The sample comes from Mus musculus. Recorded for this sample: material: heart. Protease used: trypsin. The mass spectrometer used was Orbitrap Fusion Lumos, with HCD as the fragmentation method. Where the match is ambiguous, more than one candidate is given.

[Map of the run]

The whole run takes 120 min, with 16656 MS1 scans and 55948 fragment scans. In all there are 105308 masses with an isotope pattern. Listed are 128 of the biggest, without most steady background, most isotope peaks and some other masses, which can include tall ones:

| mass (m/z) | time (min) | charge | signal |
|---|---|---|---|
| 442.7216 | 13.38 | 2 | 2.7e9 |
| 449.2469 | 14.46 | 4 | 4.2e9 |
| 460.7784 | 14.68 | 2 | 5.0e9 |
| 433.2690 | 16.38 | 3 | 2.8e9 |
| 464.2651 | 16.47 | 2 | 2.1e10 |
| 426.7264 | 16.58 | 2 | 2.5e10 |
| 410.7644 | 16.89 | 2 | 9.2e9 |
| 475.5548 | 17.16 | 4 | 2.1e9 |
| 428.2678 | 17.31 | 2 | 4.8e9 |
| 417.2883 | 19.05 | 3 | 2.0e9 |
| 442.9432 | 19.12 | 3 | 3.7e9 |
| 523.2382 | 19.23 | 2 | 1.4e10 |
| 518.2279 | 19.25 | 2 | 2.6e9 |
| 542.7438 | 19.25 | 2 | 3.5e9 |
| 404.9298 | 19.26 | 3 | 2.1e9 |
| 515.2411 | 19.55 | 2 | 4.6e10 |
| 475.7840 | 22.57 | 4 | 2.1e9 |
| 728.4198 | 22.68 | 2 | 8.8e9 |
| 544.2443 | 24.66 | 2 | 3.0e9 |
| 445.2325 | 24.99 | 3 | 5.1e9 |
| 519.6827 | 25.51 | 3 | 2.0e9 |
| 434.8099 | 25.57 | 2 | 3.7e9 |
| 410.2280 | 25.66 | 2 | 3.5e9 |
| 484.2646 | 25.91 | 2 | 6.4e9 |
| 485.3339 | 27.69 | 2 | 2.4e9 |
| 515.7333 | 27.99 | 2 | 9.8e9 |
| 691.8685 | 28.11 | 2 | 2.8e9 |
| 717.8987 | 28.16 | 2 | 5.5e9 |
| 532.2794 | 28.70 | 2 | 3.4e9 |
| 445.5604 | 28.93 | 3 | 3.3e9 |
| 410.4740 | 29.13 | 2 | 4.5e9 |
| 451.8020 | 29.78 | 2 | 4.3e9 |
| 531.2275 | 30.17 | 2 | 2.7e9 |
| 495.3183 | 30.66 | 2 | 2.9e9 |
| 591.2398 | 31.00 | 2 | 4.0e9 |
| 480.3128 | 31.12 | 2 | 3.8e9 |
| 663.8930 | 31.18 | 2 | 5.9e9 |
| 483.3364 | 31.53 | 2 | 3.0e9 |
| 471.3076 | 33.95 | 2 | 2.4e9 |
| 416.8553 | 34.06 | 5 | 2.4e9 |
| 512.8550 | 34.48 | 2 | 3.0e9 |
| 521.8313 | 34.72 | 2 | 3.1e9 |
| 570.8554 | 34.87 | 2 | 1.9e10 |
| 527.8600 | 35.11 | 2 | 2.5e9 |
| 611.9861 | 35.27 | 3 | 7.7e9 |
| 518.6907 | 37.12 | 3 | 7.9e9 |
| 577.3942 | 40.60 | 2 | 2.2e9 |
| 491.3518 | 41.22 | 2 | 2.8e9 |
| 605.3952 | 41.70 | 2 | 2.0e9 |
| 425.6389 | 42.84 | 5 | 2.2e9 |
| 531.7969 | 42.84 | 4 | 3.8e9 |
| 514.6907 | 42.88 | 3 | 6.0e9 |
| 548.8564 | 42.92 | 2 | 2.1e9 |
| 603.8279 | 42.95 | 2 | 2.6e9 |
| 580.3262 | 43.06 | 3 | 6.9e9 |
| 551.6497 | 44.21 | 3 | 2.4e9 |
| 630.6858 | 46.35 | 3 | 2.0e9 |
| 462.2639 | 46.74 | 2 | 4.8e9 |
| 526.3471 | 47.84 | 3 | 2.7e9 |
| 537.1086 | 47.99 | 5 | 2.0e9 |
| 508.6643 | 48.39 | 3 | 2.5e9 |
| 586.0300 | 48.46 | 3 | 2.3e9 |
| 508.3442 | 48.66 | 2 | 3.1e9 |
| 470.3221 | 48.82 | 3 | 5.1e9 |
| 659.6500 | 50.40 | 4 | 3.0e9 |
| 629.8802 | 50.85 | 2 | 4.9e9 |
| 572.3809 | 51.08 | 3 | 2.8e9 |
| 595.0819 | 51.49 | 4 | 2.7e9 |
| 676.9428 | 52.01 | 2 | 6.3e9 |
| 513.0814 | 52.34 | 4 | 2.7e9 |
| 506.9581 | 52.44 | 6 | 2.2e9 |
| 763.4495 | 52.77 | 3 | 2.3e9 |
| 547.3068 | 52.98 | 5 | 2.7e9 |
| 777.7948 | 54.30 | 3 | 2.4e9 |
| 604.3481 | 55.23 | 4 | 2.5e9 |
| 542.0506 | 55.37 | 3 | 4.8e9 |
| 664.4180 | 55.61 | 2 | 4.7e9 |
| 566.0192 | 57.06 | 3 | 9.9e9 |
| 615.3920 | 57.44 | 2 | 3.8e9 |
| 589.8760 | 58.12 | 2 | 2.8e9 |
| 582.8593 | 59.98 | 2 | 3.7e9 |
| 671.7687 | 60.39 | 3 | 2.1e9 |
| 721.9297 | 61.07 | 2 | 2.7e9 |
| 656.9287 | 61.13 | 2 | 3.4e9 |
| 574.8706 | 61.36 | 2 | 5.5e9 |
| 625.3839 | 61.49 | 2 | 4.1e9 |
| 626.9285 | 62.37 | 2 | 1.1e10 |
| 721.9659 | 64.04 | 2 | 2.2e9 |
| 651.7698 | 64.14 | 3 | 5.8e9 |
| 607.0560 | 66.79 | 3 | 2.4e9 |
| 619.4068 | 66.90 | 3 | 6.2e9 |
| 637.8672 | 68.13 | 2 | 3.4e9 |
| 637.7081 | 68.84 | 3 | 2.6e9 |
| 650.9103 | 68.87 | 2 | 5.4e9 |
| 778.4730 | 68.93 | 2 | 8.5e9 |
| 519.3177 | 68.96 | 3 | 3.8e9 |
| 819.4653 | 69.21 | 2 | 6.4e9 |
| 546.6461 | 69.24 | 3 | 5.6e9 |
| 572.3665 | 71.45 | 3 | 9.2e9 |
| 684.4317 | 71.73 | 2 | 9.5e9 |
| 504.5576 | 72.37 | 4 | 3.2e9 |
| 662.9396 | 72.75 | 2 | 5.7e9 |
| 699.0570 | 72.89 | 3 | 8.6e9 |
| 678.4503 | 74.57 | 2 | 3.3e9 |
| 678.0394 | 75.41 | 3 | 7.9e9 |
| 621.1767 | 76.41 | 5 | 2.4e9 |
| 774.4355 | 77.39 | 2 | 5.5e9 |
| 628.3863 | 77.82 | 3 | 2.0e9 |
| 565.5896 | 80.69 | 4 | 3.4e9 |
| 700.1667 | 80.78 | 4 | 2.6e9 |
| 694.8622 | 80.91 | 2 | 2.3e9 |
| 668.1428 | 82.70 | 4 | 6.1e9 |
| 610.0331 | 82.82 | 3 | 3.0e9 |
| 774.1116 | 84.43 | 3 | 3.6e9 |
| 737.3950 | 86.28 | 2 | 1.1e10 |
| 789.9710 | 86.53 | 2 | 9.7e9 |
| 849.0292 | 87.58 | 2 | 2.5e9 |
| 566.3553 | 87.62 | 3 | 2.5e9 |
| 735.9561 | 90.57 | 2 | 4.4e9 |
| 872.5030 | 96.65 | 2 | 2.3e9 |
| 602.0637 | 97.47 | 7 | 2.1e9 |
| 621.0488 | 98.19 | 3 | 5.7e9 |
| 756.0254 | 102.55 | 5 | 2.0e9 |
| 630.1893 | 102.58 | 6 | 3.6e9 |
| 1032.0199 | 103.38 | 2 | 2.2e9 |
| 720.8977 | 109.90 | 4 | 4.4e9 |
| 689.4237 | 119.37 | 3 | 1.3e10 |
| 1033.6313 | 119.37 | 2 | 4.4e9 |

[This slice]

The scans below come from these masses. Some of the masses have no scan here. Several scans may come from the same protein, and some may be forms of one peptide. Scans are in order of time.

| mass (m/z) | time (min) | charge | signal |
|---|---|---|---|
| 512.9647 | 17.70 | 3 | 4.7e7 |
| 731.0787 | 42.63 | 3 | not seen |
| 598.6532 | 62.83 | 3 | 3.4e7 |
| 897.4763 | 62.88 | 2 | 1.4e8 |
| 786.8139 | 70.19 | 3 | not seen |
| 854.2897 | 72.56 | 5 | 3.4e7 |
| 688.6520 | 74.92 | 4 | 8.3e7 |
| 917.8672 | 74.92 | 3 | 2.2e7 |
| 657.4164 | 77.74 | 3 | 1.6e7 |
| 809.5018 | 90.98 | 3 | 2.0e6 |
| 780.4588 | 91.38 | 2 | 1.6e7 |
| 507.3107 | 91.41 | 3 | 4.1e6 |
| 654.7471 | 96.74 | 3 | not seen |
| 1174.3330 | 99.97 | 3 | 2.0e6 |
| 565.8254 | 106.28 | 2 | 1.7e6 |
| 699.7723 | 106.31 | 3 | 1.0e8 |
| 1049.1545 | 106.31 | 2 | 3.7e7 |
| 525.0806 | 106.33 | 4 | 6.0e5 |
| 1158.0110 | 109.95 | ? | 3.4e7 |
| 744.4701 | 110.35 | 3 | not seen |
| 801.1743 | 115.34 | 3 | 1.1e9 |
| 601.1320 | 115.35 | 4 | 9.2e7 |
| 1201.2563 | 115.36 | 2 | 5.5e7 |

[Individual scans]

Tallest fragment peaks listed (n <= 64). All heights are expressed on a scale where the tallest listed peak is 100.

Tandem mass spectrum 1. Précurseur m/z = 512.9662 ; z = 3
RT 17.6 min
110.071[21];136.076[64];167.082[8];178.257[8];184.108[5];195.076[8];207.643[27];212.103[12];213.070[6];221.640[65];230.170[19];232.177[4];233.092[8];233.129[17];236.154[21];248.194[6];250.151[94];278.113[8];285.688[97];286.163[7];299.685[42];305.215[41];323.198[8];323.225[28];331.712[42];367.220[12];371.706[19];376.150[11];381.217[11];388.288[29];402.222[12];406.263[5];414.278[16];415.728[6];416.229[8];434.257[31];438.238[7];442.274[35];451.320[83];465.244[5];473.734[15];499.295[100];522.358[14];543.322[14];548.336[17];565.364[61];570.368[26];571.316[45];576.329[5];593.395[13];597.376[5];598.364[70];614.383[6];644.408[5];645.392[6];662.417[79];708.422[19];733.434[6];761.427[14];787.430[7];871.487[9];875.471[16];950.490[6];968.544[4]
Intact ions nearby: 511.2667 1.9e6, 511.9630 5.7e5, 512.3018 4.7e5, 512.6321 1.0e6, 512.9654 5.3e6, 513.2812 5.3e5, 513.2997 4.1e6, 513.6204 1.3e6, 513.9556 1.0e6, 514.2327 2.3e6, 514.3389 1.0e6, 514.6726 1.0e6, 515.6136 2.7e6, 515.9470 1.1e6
Ranking:
* [+304.2071]-HGVYNPNK[+304.2071] (0.99)
Fragment ions: 451.320 y1, 565.364 y2, 662.417 y3, 331.712 y3 2+, 442.274 b1, 221.640 b1 2+, 499.295 b2, 250.151 b2 2+, 598.364 b3, 299.685 b3 2+, 761.427 b4, 381.217 b4 2+, 875.471 b5, 438.238 b5 2+, 548.336 y2-NH3, 644.408 y3-H2O, 645.392 y3-NH3, 323.198 y3-NH3 2+, 414.278 a1, 570.368 a3, 733.434 a4, 184.108 internal NP-CO, 212.103 internal NP, 278.113 internal YN, 110.071 imm(H), 136.076 imm(Y), 305.215 tag ion

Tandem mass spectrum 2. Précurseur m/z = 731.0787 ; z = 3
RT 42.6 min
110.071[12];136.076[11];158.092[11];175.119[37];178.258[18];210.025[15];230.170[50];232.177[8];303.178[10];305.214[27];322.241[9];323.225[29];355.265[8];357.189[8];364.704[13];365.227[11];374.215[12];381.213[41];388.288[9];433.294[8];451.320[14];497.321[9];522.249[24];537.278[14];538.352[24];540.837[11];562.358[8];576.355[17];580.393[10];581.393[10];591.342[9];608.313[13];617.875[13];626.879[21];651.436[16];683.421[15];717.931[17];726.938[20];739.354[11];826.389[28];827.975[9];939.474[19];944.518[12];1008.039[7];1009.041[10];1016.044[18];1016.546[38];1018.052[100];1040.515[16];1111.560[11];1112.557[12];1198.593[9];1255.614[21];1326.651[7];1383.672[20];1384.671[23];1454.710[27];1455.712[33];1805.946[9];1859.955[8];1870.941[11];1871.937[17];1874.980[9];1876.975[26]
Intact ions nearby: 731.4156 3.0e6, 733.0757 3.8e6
Ranking:
* [+304.2071]-K[+304.2071]AGAGSATLSMAYAGAR (0.99)
Fragment ions: 175.119 y1, 303.178 y3, 374.215 y4, 537.278 y5, 608.313 y6, 739.354 y7, 826.389 y8, 939.474 y9, 1040.515 y10, 1111.560 y11, 1198.593 y12, 1255.614 y13, 1326.651 y14, 1383.672 y15, 1454.710 y16, 433.294 b3 2+, 497.321 b5 2+, 540.837 b6 2+, 576.355 b7 2+, 626.879 b8 2+, 683.421 b9 2+, 726.938 b10 2+, 827.975 b12 2+, 158.092 y1-NH3, 357.189 y4-NH3, 617.875 b8-H2O 2+, 717.931 b10-H2O 2+, 136.076 imm(Y), 305.214 tag ion, 1112.557 y11 M+1, 1384.671 y15 M+1, 1455.712 y16 M+1

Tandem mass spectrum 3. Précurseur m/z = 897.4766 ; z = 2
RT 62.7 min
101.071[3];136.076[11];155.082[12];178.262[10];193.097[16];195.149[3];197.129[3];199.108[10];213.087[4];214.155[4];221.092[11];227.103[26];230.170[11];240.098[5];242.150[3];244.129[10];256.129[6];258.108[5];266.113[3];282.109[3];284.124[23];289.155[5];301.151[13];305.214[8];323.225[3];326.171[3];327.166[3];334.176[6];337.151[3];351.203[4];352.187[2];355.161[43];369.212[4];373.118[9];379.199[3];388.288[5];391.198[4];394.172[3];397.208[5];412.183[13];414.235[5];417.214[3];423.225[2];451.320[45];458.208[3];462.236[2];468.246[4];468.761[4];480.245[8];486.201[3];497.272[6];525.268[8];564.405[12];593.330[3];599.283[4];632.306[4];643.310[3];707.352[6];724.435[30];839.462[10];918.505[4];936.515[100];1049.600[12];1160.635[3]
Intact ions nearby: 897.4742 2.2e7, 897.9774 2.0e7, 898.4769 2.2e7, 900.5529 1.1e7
Ranking:
* GYLGPEQLPDC[+57.0215]LK[+304.2071] (0.99)
Fragment ions: 451.320 y1, 564.405 y2, 724.435 y3, 839.462 y4, 936.515 y5, 1049.600 y6, 221.092 b2, 334.176 b3, 391.198 b4, 918.505 y5-H2O, 1160.635 y7-NH3, 599.283 b6-H2O, 193.097 a2, 155.082 internal GP, 199.108 internal PE-CO, 213.087 internal PD, 214.155 internal QL-CO, 227.103 internal PE, 240.098 internal EQ-H2O, 242.150 internal QL, 258.108 internal EQ, 266.113 internal GPE-H2O, 284.124 internal GPE, 326.171 internal LPD, 337.151 internal PEQ-H2O, 355.161 internal PEQ, 373.118 internal PDC[+57.0215], 397.208 internal LGPE, 412.183 internal GPEQ, 468.246 internal PEQL, 486.201 internal LPDC[+57.0215], 101.071 imm(Q), 136.076 imm(Y), 305.214 tag ion

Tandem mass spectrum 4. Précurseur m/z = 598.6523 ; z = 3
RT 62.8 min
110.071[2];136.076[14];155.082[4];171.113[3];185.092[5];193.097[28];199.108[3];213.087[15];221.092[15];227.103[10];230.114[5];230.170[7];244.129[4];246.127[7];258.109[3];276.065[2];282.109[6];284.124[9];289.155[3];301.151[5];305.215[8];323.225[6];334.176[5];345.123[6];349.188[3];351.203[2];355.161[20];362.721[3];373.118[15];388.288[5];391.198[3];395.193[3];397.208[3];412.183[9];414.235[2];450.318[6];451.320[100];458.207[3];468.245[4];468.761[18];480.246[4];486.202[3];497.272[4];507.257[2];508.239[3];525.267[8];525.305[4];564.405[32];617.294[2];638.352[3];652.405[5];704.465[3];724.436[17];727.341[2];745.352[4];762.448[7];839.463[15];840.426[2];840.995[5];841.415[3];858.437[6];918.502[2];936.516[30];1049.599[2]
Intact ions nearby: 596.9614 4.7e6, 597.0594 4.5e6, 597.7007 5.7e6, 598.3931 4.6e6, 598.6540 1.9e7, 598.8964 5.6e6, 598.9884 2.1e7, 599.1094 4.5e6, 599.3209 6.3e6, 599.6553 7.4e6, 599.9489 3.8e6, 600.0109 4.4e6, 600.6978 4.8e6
Same neutral mass as scan 3, at another charge and at about the same time. Shared peaks include scan 3's b3, b4, y1, y2, y3, y4, y5 and y6.
Ranking:
* GYLGPEQLPDC[+57.0215]LK[+304.2071] (0.99)
Fragment ions: 451.320 y1, 564.405 y2, 724.436 y3, 362.721 y3 2+, 839.463 y4, 936.516 y5, 468.761 y5 2+, 1049.599 y6, 525.305 y6 2+, 221.092 b2, 334.176 b3, 391.198 b4, 617.294 b6, 745.352 b7, 858.437 b8, 918.502 y5-H2O, 727.341 b7-H2O, 840.426 b8-H2O, 841.415 b8-NH3, 193.097 a2, 155.082 internal GP, 171.113 internal LG, 185.092 internal PD-CO, 199.108 internal PE-CO, 213.087 internal PD, 227.103 internal PE, 230.114 internal EQ-CO, 258.109 internal EQ, 276.065 internal DC[+57.0215], 284.124 internal GPE, 355.161 internal PEQ, 373.118 internal PDC[+57.0215], 397.208 internal LGPE, 412.183 internal GPEQ, 468.245 internal PEQL, 486.202 internal LPDC[+57.0215], 136.076 imm(Y), 305.215 tag ion

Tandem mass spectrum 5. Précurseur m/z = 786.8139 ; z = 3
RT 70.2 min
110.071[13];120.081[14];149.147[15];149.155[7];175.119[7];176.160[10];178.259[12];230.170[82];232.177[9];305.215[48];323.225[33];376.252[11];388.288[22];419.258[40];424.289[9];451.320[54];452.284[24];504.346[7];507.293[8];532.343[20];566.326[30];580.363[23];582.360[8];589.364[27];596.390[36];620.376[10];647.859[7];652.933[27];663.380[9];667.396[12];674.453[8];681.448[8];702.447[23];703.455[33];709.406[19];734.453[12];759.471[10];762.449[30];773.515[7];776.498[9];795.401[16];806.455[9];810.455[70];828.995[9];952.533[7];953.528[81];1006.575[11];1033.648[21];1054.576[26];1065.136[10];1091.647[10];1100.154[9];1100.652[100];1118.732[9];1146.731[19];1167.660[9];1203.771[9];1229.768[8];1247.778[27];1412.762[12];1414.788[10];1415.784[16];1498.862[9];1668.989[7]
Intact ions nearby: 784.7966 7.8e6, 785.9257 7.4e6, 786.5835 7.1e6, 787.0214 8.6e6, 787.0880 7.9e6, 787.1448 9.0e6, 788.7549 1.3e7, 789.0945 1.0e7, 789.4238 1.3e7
Ranking:
* [+304.2071]-NLGIGK[+304.2071]ITPFEEK[+304.2071] (0.99)
Fragment ions: 451.320 y1, 580.363 y2, 709.406 y3, 953.528 y5, 1054.576 y6, 1167.660 y7, 828.995 y9 2+, 419.258 b1, 532.343 b2, 589.364 b3, 702.447 b4, 759.471 b5, 596.390 b6 2+, 652.933 b7 2+, 703.455 b8 2+, 504.346 a2, 674.453 a4, 120.081 imm(F), 305.215 tag ion

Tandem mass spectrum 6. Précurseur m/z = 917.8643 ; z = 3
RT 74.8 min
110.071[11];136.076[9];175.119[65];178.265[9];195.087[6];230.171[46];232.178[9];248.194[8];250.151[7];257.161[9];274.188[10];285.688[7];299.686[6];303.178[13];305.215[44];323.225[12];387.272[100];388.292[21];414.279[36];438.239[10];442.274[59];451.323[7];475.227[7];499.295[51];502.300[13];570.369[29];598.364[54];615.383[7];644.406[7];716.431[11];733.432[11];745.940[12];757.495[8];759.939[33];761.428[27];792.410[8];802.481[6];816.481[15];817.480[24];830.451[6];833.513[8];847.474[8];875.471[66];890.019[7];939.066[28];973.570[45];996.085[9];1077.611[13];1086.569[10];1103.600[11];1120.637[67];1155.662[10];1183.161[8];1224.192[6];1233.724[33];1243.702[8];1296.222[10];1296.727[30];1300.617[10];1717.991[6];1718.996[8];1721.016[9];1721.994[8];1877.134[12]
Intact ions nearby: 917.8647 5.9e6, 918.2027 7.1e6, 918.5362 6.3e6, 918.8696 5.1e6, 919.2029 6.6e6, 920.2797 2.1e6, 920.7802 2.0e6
Relative to scan 1, the neutral mass is about 1214.69 Da heavier. Recurring here: that scan's b1, b2, b2 2+, b3, b3 2+, b4, b5 and b5 2+. Moved by the same mass, divided by the ion's charge: that scan's y3 to 1877.134 (y14 here), y3 2+ to 939.066 (y14 2+ here).
Ranking:
* [+304.2071]-HGVYNPNK[+304.2071]IFGVTTLDIVR (0.99)
Fragment ions: 175.119 y1, 274.188 y2, 387.272 y3, 502.300 y4, 615.383 y5, 716.431 y6, 817.480 y7, 973.570 y9, 1120.637 y10, 1233.724 y11, 833.513 y12 2+, 1877.134 y14, 939.066 y14 2+, 996.085 y15 2+, 1077.611 y16 2+, 1155.662 y18 2+, 442.274 b1, 499.295 b2, 250.151 b2 2+, 598.364 b3, 299.686 b3 2+, 761.428 b4, 875.471 b5, 438.239 b5 2+, 1086.569 b7, 759.939 b8 2+, 816.481 b9 2+, 890.019 b10 2+, 1183.161 b16 2+, 257.161 y2-NH3, 414.279 a1, 570.369 a3, 733.432 a4, 847.474 a5, 644.406 internal PNK[+304.2071], 757.495 internal PNK[+304.2071]I, 110.071 imm(H), 136.076 imm(Y), 305.215 tag ion

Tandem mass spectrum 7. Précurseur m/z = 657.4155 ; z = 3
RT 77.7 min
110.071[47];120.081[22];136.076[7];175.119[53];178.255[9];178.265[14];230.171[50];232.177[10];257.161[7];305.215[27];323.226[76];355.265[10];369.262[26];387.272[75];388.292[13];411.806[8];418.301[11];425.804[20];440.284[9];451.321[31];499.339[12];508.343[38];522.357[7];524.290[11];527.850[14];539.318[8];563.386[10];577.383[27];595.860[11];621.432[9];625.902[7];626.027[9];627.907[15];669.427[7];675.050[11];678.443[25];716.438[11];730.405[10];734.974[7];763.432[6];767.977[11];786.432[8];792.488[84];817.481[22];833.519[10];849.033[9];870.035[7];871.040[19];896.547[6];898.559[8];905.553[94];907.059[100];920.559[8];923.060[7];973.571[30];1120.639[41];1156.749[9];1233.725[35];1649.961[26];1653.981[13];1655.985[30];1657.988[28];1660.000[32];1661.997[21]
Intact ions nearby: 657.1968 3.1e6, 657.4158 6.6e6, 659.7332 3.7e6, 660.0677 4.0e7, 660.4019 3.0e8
Compared with scan 6, the neutral mass is about 781.35 Da lighter. The peaks in common include that scan's y1, y3, y6, y7, y9, y10 and y11. Shifted by that mass, divided by the ion's charge: that scan's b8 2+ to 369.262 (b1 2+ here), b9 2+ to 425.804 (b2 2+ here), b10 2+ to 499.339 (b3 2+ here), b16 2+ to 792.488 (b9 2+ here).
Ranking:
* [+304.2071]-K[+304.2071]IFGVTTLDIVR (0.99)
Fragment ions: 175.119 y1, 387.272 y3, 716.438 y6, 817.481 y7, 973.571 y9, 1120.639 y10, 1233.725 y11, 369.262 b1 2+, 425.804 b2 2+, 499.339 b3 2+, 527.850 b4 2+, 577.383 b5 2+, 627.907 b6 2+, 734.974 b8 2+, 792.488 b9 2+, 849.033 b10 2+, 898.559 b11 2+, 257.161 y2-NH3, 669.427 b7-H2O 2+, 120.081 imm(F), 305.215 tag ion

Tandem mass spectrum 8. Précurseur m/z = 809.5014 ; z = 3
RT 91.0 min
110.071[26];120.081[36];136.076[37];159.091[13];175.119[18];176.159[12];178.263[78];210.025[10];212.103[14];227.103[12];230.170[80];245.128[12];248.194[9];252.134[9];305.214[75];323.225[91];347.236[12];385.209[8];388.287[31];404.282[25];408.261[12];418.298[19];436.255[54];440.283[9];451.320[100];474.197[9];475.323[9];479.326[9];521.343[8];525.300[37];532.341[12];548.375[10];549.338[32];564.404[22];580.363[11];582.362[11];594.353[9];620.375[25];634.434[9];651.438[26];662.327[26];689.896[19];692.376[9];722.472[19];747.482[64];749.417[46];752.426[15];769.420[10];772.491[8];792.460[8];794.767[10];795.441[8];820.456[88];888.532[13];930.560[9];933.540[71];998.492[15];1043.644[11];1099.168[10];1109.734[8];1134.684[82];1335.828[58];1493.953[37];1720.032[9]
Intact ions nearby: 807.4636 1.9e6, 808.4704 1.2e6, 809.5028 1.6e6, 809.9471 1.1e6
Ranking:
* [+304.2071]-MIAEAIPELK[+304.2071]ASIK[+304.2071] (0.99)
Fragment ions: 451.320 y1, 564.404 y2, 651.438 y3, 722.472 y4, 634.434 y6 2+, 1493.953 y8, 747.482 y8 2+, 436.255 b1, 549.338 b2, 620.375 b3, 749.417 b4, 820.456 b5, 933.540 b6, 888.532 b11 2+, 408.261 a1, 521.343 a2, 792.460 a5, 385.209 internal IAEA, 772.491 internal PELK[+304.2071], 930.560 internal PELK[+304.2071]AS, 305.214 tag ion

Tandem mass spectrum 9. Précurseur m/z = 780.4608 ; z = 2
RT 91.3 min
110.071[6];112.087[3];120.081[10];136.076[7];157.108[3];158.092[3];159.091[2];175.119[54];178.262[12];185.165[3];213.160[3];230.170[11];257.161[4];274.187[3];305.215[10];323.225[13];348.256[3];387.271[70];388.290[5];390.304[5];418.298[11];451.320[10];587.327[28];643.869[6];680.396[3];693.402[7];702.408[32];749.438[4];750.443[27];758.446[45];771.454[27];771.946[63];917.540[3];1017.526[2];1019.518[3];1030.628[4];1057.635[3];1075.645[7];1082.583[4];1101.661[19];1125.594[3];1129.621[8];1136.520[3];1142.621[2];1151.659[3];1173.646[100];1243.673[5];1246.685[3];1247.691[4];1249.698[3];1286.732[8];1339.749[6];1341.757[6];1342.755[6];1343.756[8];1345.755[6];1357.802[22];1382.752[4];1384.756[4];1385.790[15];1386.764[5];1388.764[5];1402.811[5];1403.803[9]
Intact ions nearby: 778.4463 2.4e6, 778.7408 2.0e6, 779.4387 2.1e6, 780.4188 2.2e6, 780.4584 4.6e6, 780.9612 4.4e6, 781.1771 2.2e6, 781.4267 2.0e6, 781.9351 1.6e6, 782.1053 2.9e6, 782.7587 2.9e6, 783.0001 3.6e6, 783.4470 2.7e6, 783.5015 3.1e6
Ranking:
* [+304.2071]-IFGVTTLDIVR and a sodium ion in place of a proton (+21.982 Da), position not fixed by the fragments (0.35)
Fragment ions: 175.119 y1, 274.187 y2, 387.271 y3, 1142.621 y10, 418.298 b1, 1173.646 b8, 1286.732 b9, 1385.790 b10, 157.108 y1-H2O, 158.092 y1-NH3, 257.161 y2-NH3, 1125.594 y10-NH3, 390.304 a1, 1357.802 a10, 771.454 parent-H2O 2+, 771.946 parent-NH3 2+, 185.165 internal IV-CO, 213.160 internal IV, 112.087 imm(R-NH3), 120.081 imm(F), 305.215 tag ion

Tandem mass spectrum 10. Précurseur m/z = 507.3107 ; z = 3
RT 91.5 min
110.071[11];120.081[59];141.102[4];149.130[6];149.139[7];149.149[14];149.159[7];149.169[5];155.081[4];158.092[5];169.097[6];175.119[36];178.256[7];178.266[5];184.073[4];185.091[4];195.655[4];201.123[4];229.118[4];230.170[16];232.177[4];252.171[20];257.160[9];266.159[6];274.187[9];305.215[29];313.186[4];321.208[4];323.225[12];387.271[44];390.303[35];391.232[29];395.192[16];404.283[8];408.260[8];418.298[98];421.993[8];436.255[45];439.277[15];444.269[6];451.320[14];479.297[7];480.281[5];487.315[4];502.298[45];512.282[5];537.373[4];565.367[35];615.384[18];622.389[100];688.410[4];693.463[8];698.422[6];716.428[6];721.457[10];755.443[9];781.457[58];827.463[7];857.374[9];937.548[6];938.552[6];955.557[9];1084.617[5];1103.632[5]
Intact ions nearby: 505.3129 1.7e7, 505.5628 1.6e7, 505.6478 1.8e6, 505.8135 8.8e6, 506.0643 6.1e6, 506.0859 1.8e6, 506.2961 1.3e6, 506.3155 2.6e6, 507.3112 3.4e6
Relative to scan 7, the neutral mass is about 450.31 Da lighter. Shared peaks include that scan's y1, y3 and y6.
Ranking:
* [+304.2071]-IFGVT[-18.0106]TLDIVR (0.70)
* [+304.2071]-IFGVTT[-18.0106]LDIVR (0.15)
Fragment ions for the leading candidate: 175.119 y1, 274.187 y2, 387.271 y3, 502.298 y4, 615.384 y5, 716.428 y6, 955.557 y9, 418.298 b1, 565.367 b2, 622.389 b3, 721.457 b4, 158.092 y1-NH3, 257.160 y2-NH3, 698.422 y6-H2O, 781.457 y7-H2O, 391.232 y7-H2O 2+, 937.548 y9-H2O, 1084.617 y10-H2O, 390.303 a1, 537.373 a2, 693.463 a4, 185.091 internal T[-18.0106]T, 201.123 internal LD-CO, 229.118 internal LD, 120.081 imm(F), 305.215 tag ion, 938.552 y9-H2O M+1

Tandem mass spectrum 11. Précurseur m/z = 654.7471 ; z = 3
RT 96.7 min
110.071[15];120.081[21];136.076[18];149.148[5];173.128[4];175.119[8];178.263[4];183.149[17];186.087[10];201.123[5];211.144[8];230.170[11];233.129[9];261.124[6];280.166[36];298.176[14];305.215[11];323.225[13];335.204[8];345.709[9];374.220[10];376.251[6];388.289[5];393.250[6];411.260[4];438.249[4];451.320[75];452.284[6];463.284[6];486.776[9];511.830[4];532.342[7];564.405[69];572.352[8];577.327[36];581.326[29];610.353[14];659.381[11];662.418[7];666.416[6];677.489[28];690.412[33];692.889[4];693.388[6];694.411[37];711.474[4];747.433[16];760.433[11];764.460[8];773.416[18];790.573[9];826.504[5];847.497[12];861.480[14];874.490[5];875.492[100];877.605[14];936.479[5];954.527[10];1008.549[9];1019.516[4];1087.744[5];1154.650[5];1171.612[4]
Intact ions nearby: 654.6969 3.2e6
Ranking:
* [+304.2071]-ASGGIGQPLSLLLK[+304.2071] (0.99)
Fragment ions: 451.320 y1, 564.405 y2, 677.489 y3, 790.573 y4, 877.605 y5, 1087.744 y7, 376.251 b1, 463.284 b2, 577.327 b4, 690.412 b5, 747.433 b6, 875.492 b7, 954.527 b8-H2O, 1154.650 b10-H2O, 662.418 a5, 847.497 a7, 173.128 internal LS-CO, 183.149 internal PL-CO, 186.087 internal GQ, 201.123 internal LS, 211.144 internal PL, 280.166 internal PLS-H2O, 298.176 internal PLS, 411.260 internal PLSL, 305.215 tag ion

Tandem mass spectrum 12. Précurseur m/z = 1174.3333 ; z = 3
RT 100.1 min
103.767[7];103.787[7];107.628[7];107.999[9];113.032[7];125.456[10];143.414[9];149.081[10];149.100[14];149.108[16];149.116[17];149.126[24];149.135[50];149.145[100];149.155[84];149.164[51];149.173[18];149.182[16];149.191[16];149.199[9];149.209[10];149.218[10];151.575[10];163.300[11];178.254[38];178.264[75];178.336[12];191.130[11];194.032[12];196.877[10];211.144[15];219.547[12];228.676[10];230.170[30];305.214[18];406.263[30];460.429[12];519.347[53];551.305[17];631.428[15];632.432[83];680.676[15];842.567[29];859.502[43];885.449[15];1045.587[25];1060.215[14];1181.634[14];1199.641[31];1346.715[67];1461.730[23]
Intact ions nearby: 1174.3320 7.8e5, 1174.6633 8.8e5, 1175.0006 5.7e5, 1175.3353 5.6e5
Ranking:
* [+304.2071]-TIIPLISQC[+57.0215]TPK[+304.2071]VDFPQDQLATLTGR (0.90)
Fragment ions: 859.502 y8, 1199.641 y11, 1346.715 y12, 1461.730 y13, 1045.587 y16 2+, 406.263 b1, 519.347 b2, 632.432 b3, 842.567 b5, 1181.634 y11-H2O, 305.214 tag ion

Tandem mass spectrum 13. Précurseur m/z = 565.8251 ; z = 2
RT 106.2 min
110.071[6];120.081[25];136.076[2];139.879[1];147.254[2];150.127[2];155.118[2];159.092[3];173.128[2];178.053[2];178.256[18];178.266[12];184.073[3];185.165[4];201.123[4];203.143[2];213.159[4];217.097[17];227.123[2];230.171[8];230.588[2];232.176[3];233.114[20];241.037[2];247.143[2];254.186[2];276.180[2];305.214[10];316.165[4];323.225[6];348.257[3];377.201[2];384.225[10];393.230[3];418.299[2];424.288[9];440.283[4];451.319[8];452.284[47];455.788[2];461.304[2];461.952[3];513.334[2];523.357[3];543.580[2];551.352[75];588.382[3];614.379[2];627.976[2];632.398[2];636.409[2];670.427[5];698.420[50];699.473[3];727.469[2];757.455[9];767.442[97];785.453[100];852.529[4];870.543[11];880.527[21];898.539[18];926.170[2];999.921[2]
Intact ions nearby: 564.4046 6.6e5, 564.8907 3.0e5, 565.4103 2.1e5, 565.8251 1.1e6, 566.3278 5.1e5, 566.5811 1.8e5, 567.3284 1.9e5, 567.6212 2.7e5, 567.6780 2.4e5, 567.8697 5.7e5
Ranking:
* [+304.2071]-FVFSLVD (0.90)
Fragment ions: 233.114 y2, 452.284 b1, 551.352 b2, 698.420 b3, 785.453 b4, 898.539 b5, 767.442 b4-H2O, 880.527 b5-H2O, 424.288 a1, 523.357 a2, 670.427 a3, 757.455 a4, 870.543 a5, 173.128 internal SL-CO, 185.165 internal LV-CO, 201.123 internal SL, 213.159 internal LV, 247.143 internal VF, 120.081 imm(F), 305.214 tag ion

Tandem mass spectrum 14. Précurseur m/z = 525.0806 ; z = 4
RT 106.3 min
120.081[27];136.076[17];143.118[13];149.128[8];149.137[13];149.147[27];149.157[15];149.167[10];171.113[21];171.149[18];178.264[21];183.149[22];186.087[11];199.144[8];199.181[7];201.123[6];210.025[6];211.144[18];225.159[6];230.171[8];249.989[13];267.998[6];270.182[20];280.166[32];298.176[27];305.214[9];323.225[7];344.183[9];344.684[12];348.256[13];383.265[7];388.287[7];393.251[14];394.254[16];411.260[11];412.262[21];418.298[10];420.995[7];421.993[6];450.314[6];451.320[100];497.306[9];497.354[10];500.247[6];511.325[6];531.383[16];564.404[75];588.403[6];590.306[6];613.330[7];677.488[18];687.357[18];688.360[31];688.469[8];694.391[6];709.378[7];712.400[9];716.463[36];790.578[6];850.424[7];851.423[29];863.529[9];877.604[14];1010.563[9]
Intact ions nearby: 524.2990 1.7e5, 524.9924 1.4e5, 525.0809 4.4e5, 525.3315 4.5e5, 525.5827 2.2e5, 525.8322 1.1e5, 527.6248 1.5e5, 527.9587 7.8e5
Relative to scan 11, this peptide measures about 135.07 Da heavier. Shared peaks include scan 11's y1, y2, y3, y4 and y5. Shifted by that mass: scan 11's b1 to 511.325 (b6 here), b4 to 712.400 (b9 here), b7 to 1010.563 (b12 here).
Ranking:
* VAVLGASGGIGQPLSLLLK[+304.2071] (0.99)
Fragment ions: 451.320 y1, 564.404 y2, 677.488 y3, 790.578 y4, 877.604 y5, 171.113 b2, 270.182 b3, 383.265 b4, 511.325 b6, 712.400 b9, 1010.563 b12, 694.391 b9-H2O, 143.118 a2, 280.166 internal PLS-H2O, 298.176 internal PLS, 411.260 internal PLSL, 305.214 tag ion

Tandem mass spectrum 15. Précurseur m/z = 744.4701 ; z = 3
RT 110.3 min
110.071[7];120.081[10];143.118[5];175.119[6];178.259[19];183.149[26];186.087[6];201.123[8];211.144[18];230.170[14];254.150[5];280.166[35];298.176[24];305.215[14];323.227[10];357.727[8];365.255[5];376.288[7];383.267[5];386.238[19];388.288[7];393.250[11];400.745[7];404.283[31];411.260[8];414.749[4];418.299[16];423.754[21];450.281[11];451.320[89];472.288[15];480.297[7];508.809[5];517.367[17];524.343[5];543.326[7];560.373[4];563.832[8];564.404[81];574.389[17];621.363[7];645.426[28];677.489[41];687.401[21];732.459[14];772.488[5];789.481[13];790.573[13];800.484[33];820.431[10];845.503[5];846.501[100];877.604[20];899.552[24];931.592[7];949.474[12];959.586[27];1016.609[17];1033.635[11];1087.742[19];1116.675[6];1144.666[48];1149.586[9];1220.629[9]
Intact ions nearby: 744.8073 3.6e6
Compared with scan 14, this peptide measures about 134.10 Da heavier. Shared peaks include that scan's y1, y2, y3, y4 and y5. Shifted by that mass: scan 14's b3 to 404.283 (b1 here), b4 to 517.367 (b2 here), b6 to 645.426 (b4 here), b9 to 846.501 (b7 here), b12 to 1144.666 (b10 here).
Ranking:
* [+304.2071]-VLGASGGIGQPLSLLLK[+304.2071] (0.99)
Fragment ions: 451.320 y1, 564.404 y2, 677.489 y3, 790.573 y4, 877.604 y5, 1087.742 y7, 404.283 b1, 517.367 b2, 574.389 b3, 645.426 b4, 732.459 b5, 789.481 b6, 846.501 b7, 959.586 b8, 1016.609 b9, 1144.666 b10, 376.288 a1, 931.592 a8, 1116.675 a10, 183.149 internal PL-CO, 186.087 internal GQ, 201.123 internal LS, 211.144 internal PL, 280.166 internal PLS-H2O, 298.176 internal PLS, 411.260 internal PLSL, 524.343 internal PLSLL, 305.215 tag ion

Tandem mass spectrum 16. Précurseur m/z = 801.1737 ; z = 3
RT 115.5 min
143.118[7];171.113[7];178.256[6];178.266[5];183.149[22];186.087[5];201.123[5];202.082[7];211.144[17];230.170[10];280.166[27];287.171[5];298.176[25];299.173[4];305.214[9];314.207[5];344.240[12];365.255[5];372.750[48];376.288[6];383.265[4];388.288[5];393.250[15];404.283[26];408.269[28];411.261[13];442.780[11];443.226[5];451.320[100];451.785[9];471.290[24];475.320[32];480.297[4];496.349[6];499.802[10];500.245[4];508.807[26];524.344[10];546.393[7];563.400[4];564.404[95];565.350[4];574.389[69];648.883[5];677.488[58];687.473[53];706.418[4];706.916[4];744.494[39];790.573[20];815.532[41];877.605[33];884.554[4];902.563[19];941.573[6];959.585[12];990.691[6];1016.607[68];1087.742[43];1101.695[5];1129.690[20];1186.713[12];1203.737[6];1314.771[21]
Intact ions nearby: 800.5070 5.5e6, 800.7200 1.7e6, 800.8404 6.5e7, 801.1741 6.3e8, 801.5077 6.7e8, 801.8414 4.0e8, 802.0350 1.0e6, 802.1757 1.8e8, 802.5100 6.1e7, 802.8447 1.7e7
Against scan 14, this peptide measures about 304.21 Da heavier. The peaks in common include scan 14's y1, y2, y3, y4 and y5. Moved by the same mass: scan 14's b2 to 475.320, b3 to 574.389, b4 to 687.473, b6 to 815.532, b9 to 1016.607.
Ranking:
* [+304.2071]-VAVLGASGGIGQPLSLLLK[+304.2071] (0.99)
Fragment ions: 451.320 y1, 564.404 y2, 677.488 y3, 790.573 y4, 877.605 y5, 990.691 y6, 1087.742 y7, 404.283 b1, 475.320 b2, 574.389 b3, 687.473 b4, 744.494 b5, 815.532 b6, 902.563 b7, 959.585 b8, 1016.607 b9, 1129.690 b10, 1186.713 b11, 1314.771 b12, 884.554 b7-H2O, 941.573 b8-H2O, 376.288 a1, 546.393 a3, 1101.695 a10, 143.118 internal AV-CO, 171.113 internal AV, 183.149 internal PL-CO, 186.087 internal GQ, 201.123 internal LS, 202.082 internal SGG, 211.144 internal PL, 280.166 internal PLS-H2O, 298.176 internal PLS, 299.173 internal IGQ, 314.207 internal LSL, 411.261 internal PLSL, 524.344 internal PLSLL, 305.214 tag ion

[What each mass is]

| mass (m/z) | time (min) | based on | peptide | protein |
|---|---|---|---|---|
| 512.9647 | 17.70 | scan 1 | [+304.2071]-HGVYNPNK[+304.2071] | Mdh2 |
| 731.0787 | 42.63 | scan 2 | [+304.2071]-K[+304.2071]AGAGSATLSMAYAGAR | Mdh2 |
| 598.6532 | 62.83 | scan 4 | GYLGPEQLPDC[+57.0215]LK[+304.2071] | Mdh2 |
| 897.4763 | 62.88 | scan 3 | GYLGPEQLPDC[+57.0215]LK[+304.2071] | Mdh2 |
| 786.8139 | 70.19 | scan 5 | [+304.2071]-NLGIGK[+304.2071]ITPFEEK[+304.2071] | Mdh2 |
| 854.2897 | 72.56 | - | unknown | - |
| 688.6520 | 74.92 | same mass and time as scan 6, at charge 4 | [+304.2071]-HGVYNPNK[+304.2071]IFGVTTLDIVR | Mdh2 |
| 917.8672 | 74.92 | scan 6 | [+304.2071]-HGVYNPNK[+304.2071]IFGVTTLDIVR | Mdh2 |
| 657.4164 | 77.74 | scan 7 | [+304.2071]-K[+304.2071]IFGVTTLDIVR | Mdh2 |
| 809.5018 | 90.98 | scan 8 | [+304.2071]-MIAEAIPELK[+304.2071]ASIK[+304.2071] | Mdh2 |
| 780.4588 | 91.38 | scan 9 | [+304.2071]-IFGVTTLDIVR with a sodium ion in place of a proton (+21.982 Da) (unlocalised) (only a guess) | Mdh2, if the peptide is right |
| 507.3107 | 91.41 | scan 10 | [+304.2071]-IFGVT[-18.0106]TLDIVR (site uncertain) | Mdh2 |
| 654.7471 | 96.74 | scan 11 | [+304.2071]-ASGGIGQPLSLLLK[+304.2071] | Mdh2 |
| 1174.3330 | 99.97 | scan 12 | [+304.2071]-TIIPLISQC[+57.0215]TPK[+304.2071]VDFPQDQLATLTGR | Mdh2 |
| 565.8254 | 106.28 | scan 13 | [+304.2071]-FVFSLVD | Mdh2 |
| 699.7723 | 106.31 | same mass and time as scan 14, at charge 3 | VAVLGASGGIGQPLSLLLK[+304.2071] | Mdh2 |
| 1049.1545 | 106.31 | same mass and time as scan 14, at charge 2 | VAVLGASGGIGQPLSLLLK[+304.2071] | Mdh2 |
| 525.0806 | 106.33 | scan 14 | VAVLGASGGIGQPLSLLLK[+304.2071] | Mdh2 |
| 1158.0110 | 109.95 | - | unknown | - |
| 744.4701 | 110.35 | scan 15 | [+304.2071]-VLGASGGIGQPLSLLLK[+304.2071] | Mdh2 |
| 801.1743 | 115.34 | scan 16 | [+304.2071]-VAVLGASGGIGQPLSLLLK[+304.2071] | Mdh2 |
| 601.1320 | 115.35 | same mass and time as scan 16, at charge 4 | [+304.2071]-VAVLGASGGIGQPLSLLLK[+304.2071] | Mdh2 |
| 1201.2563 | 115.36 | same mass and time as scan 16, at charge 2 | [+304.2071]-VAVLGASGGIGQPLSLLLK[+304.2071] | Mdh2 |

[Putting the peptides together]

- Scans 1, 2, 3, 4, 5, 6, 7, 8, 10, 11, 12, 13, 14, 15 and 16: 13 peptides of Malate dehydrogenase, mitochondrial (Mdh2, P08249). These scans cover residues 27-45, 79-91, 158-176, 204-229, 241-264 and 302-328 of its 338 residues. Scan 9 may belong here too.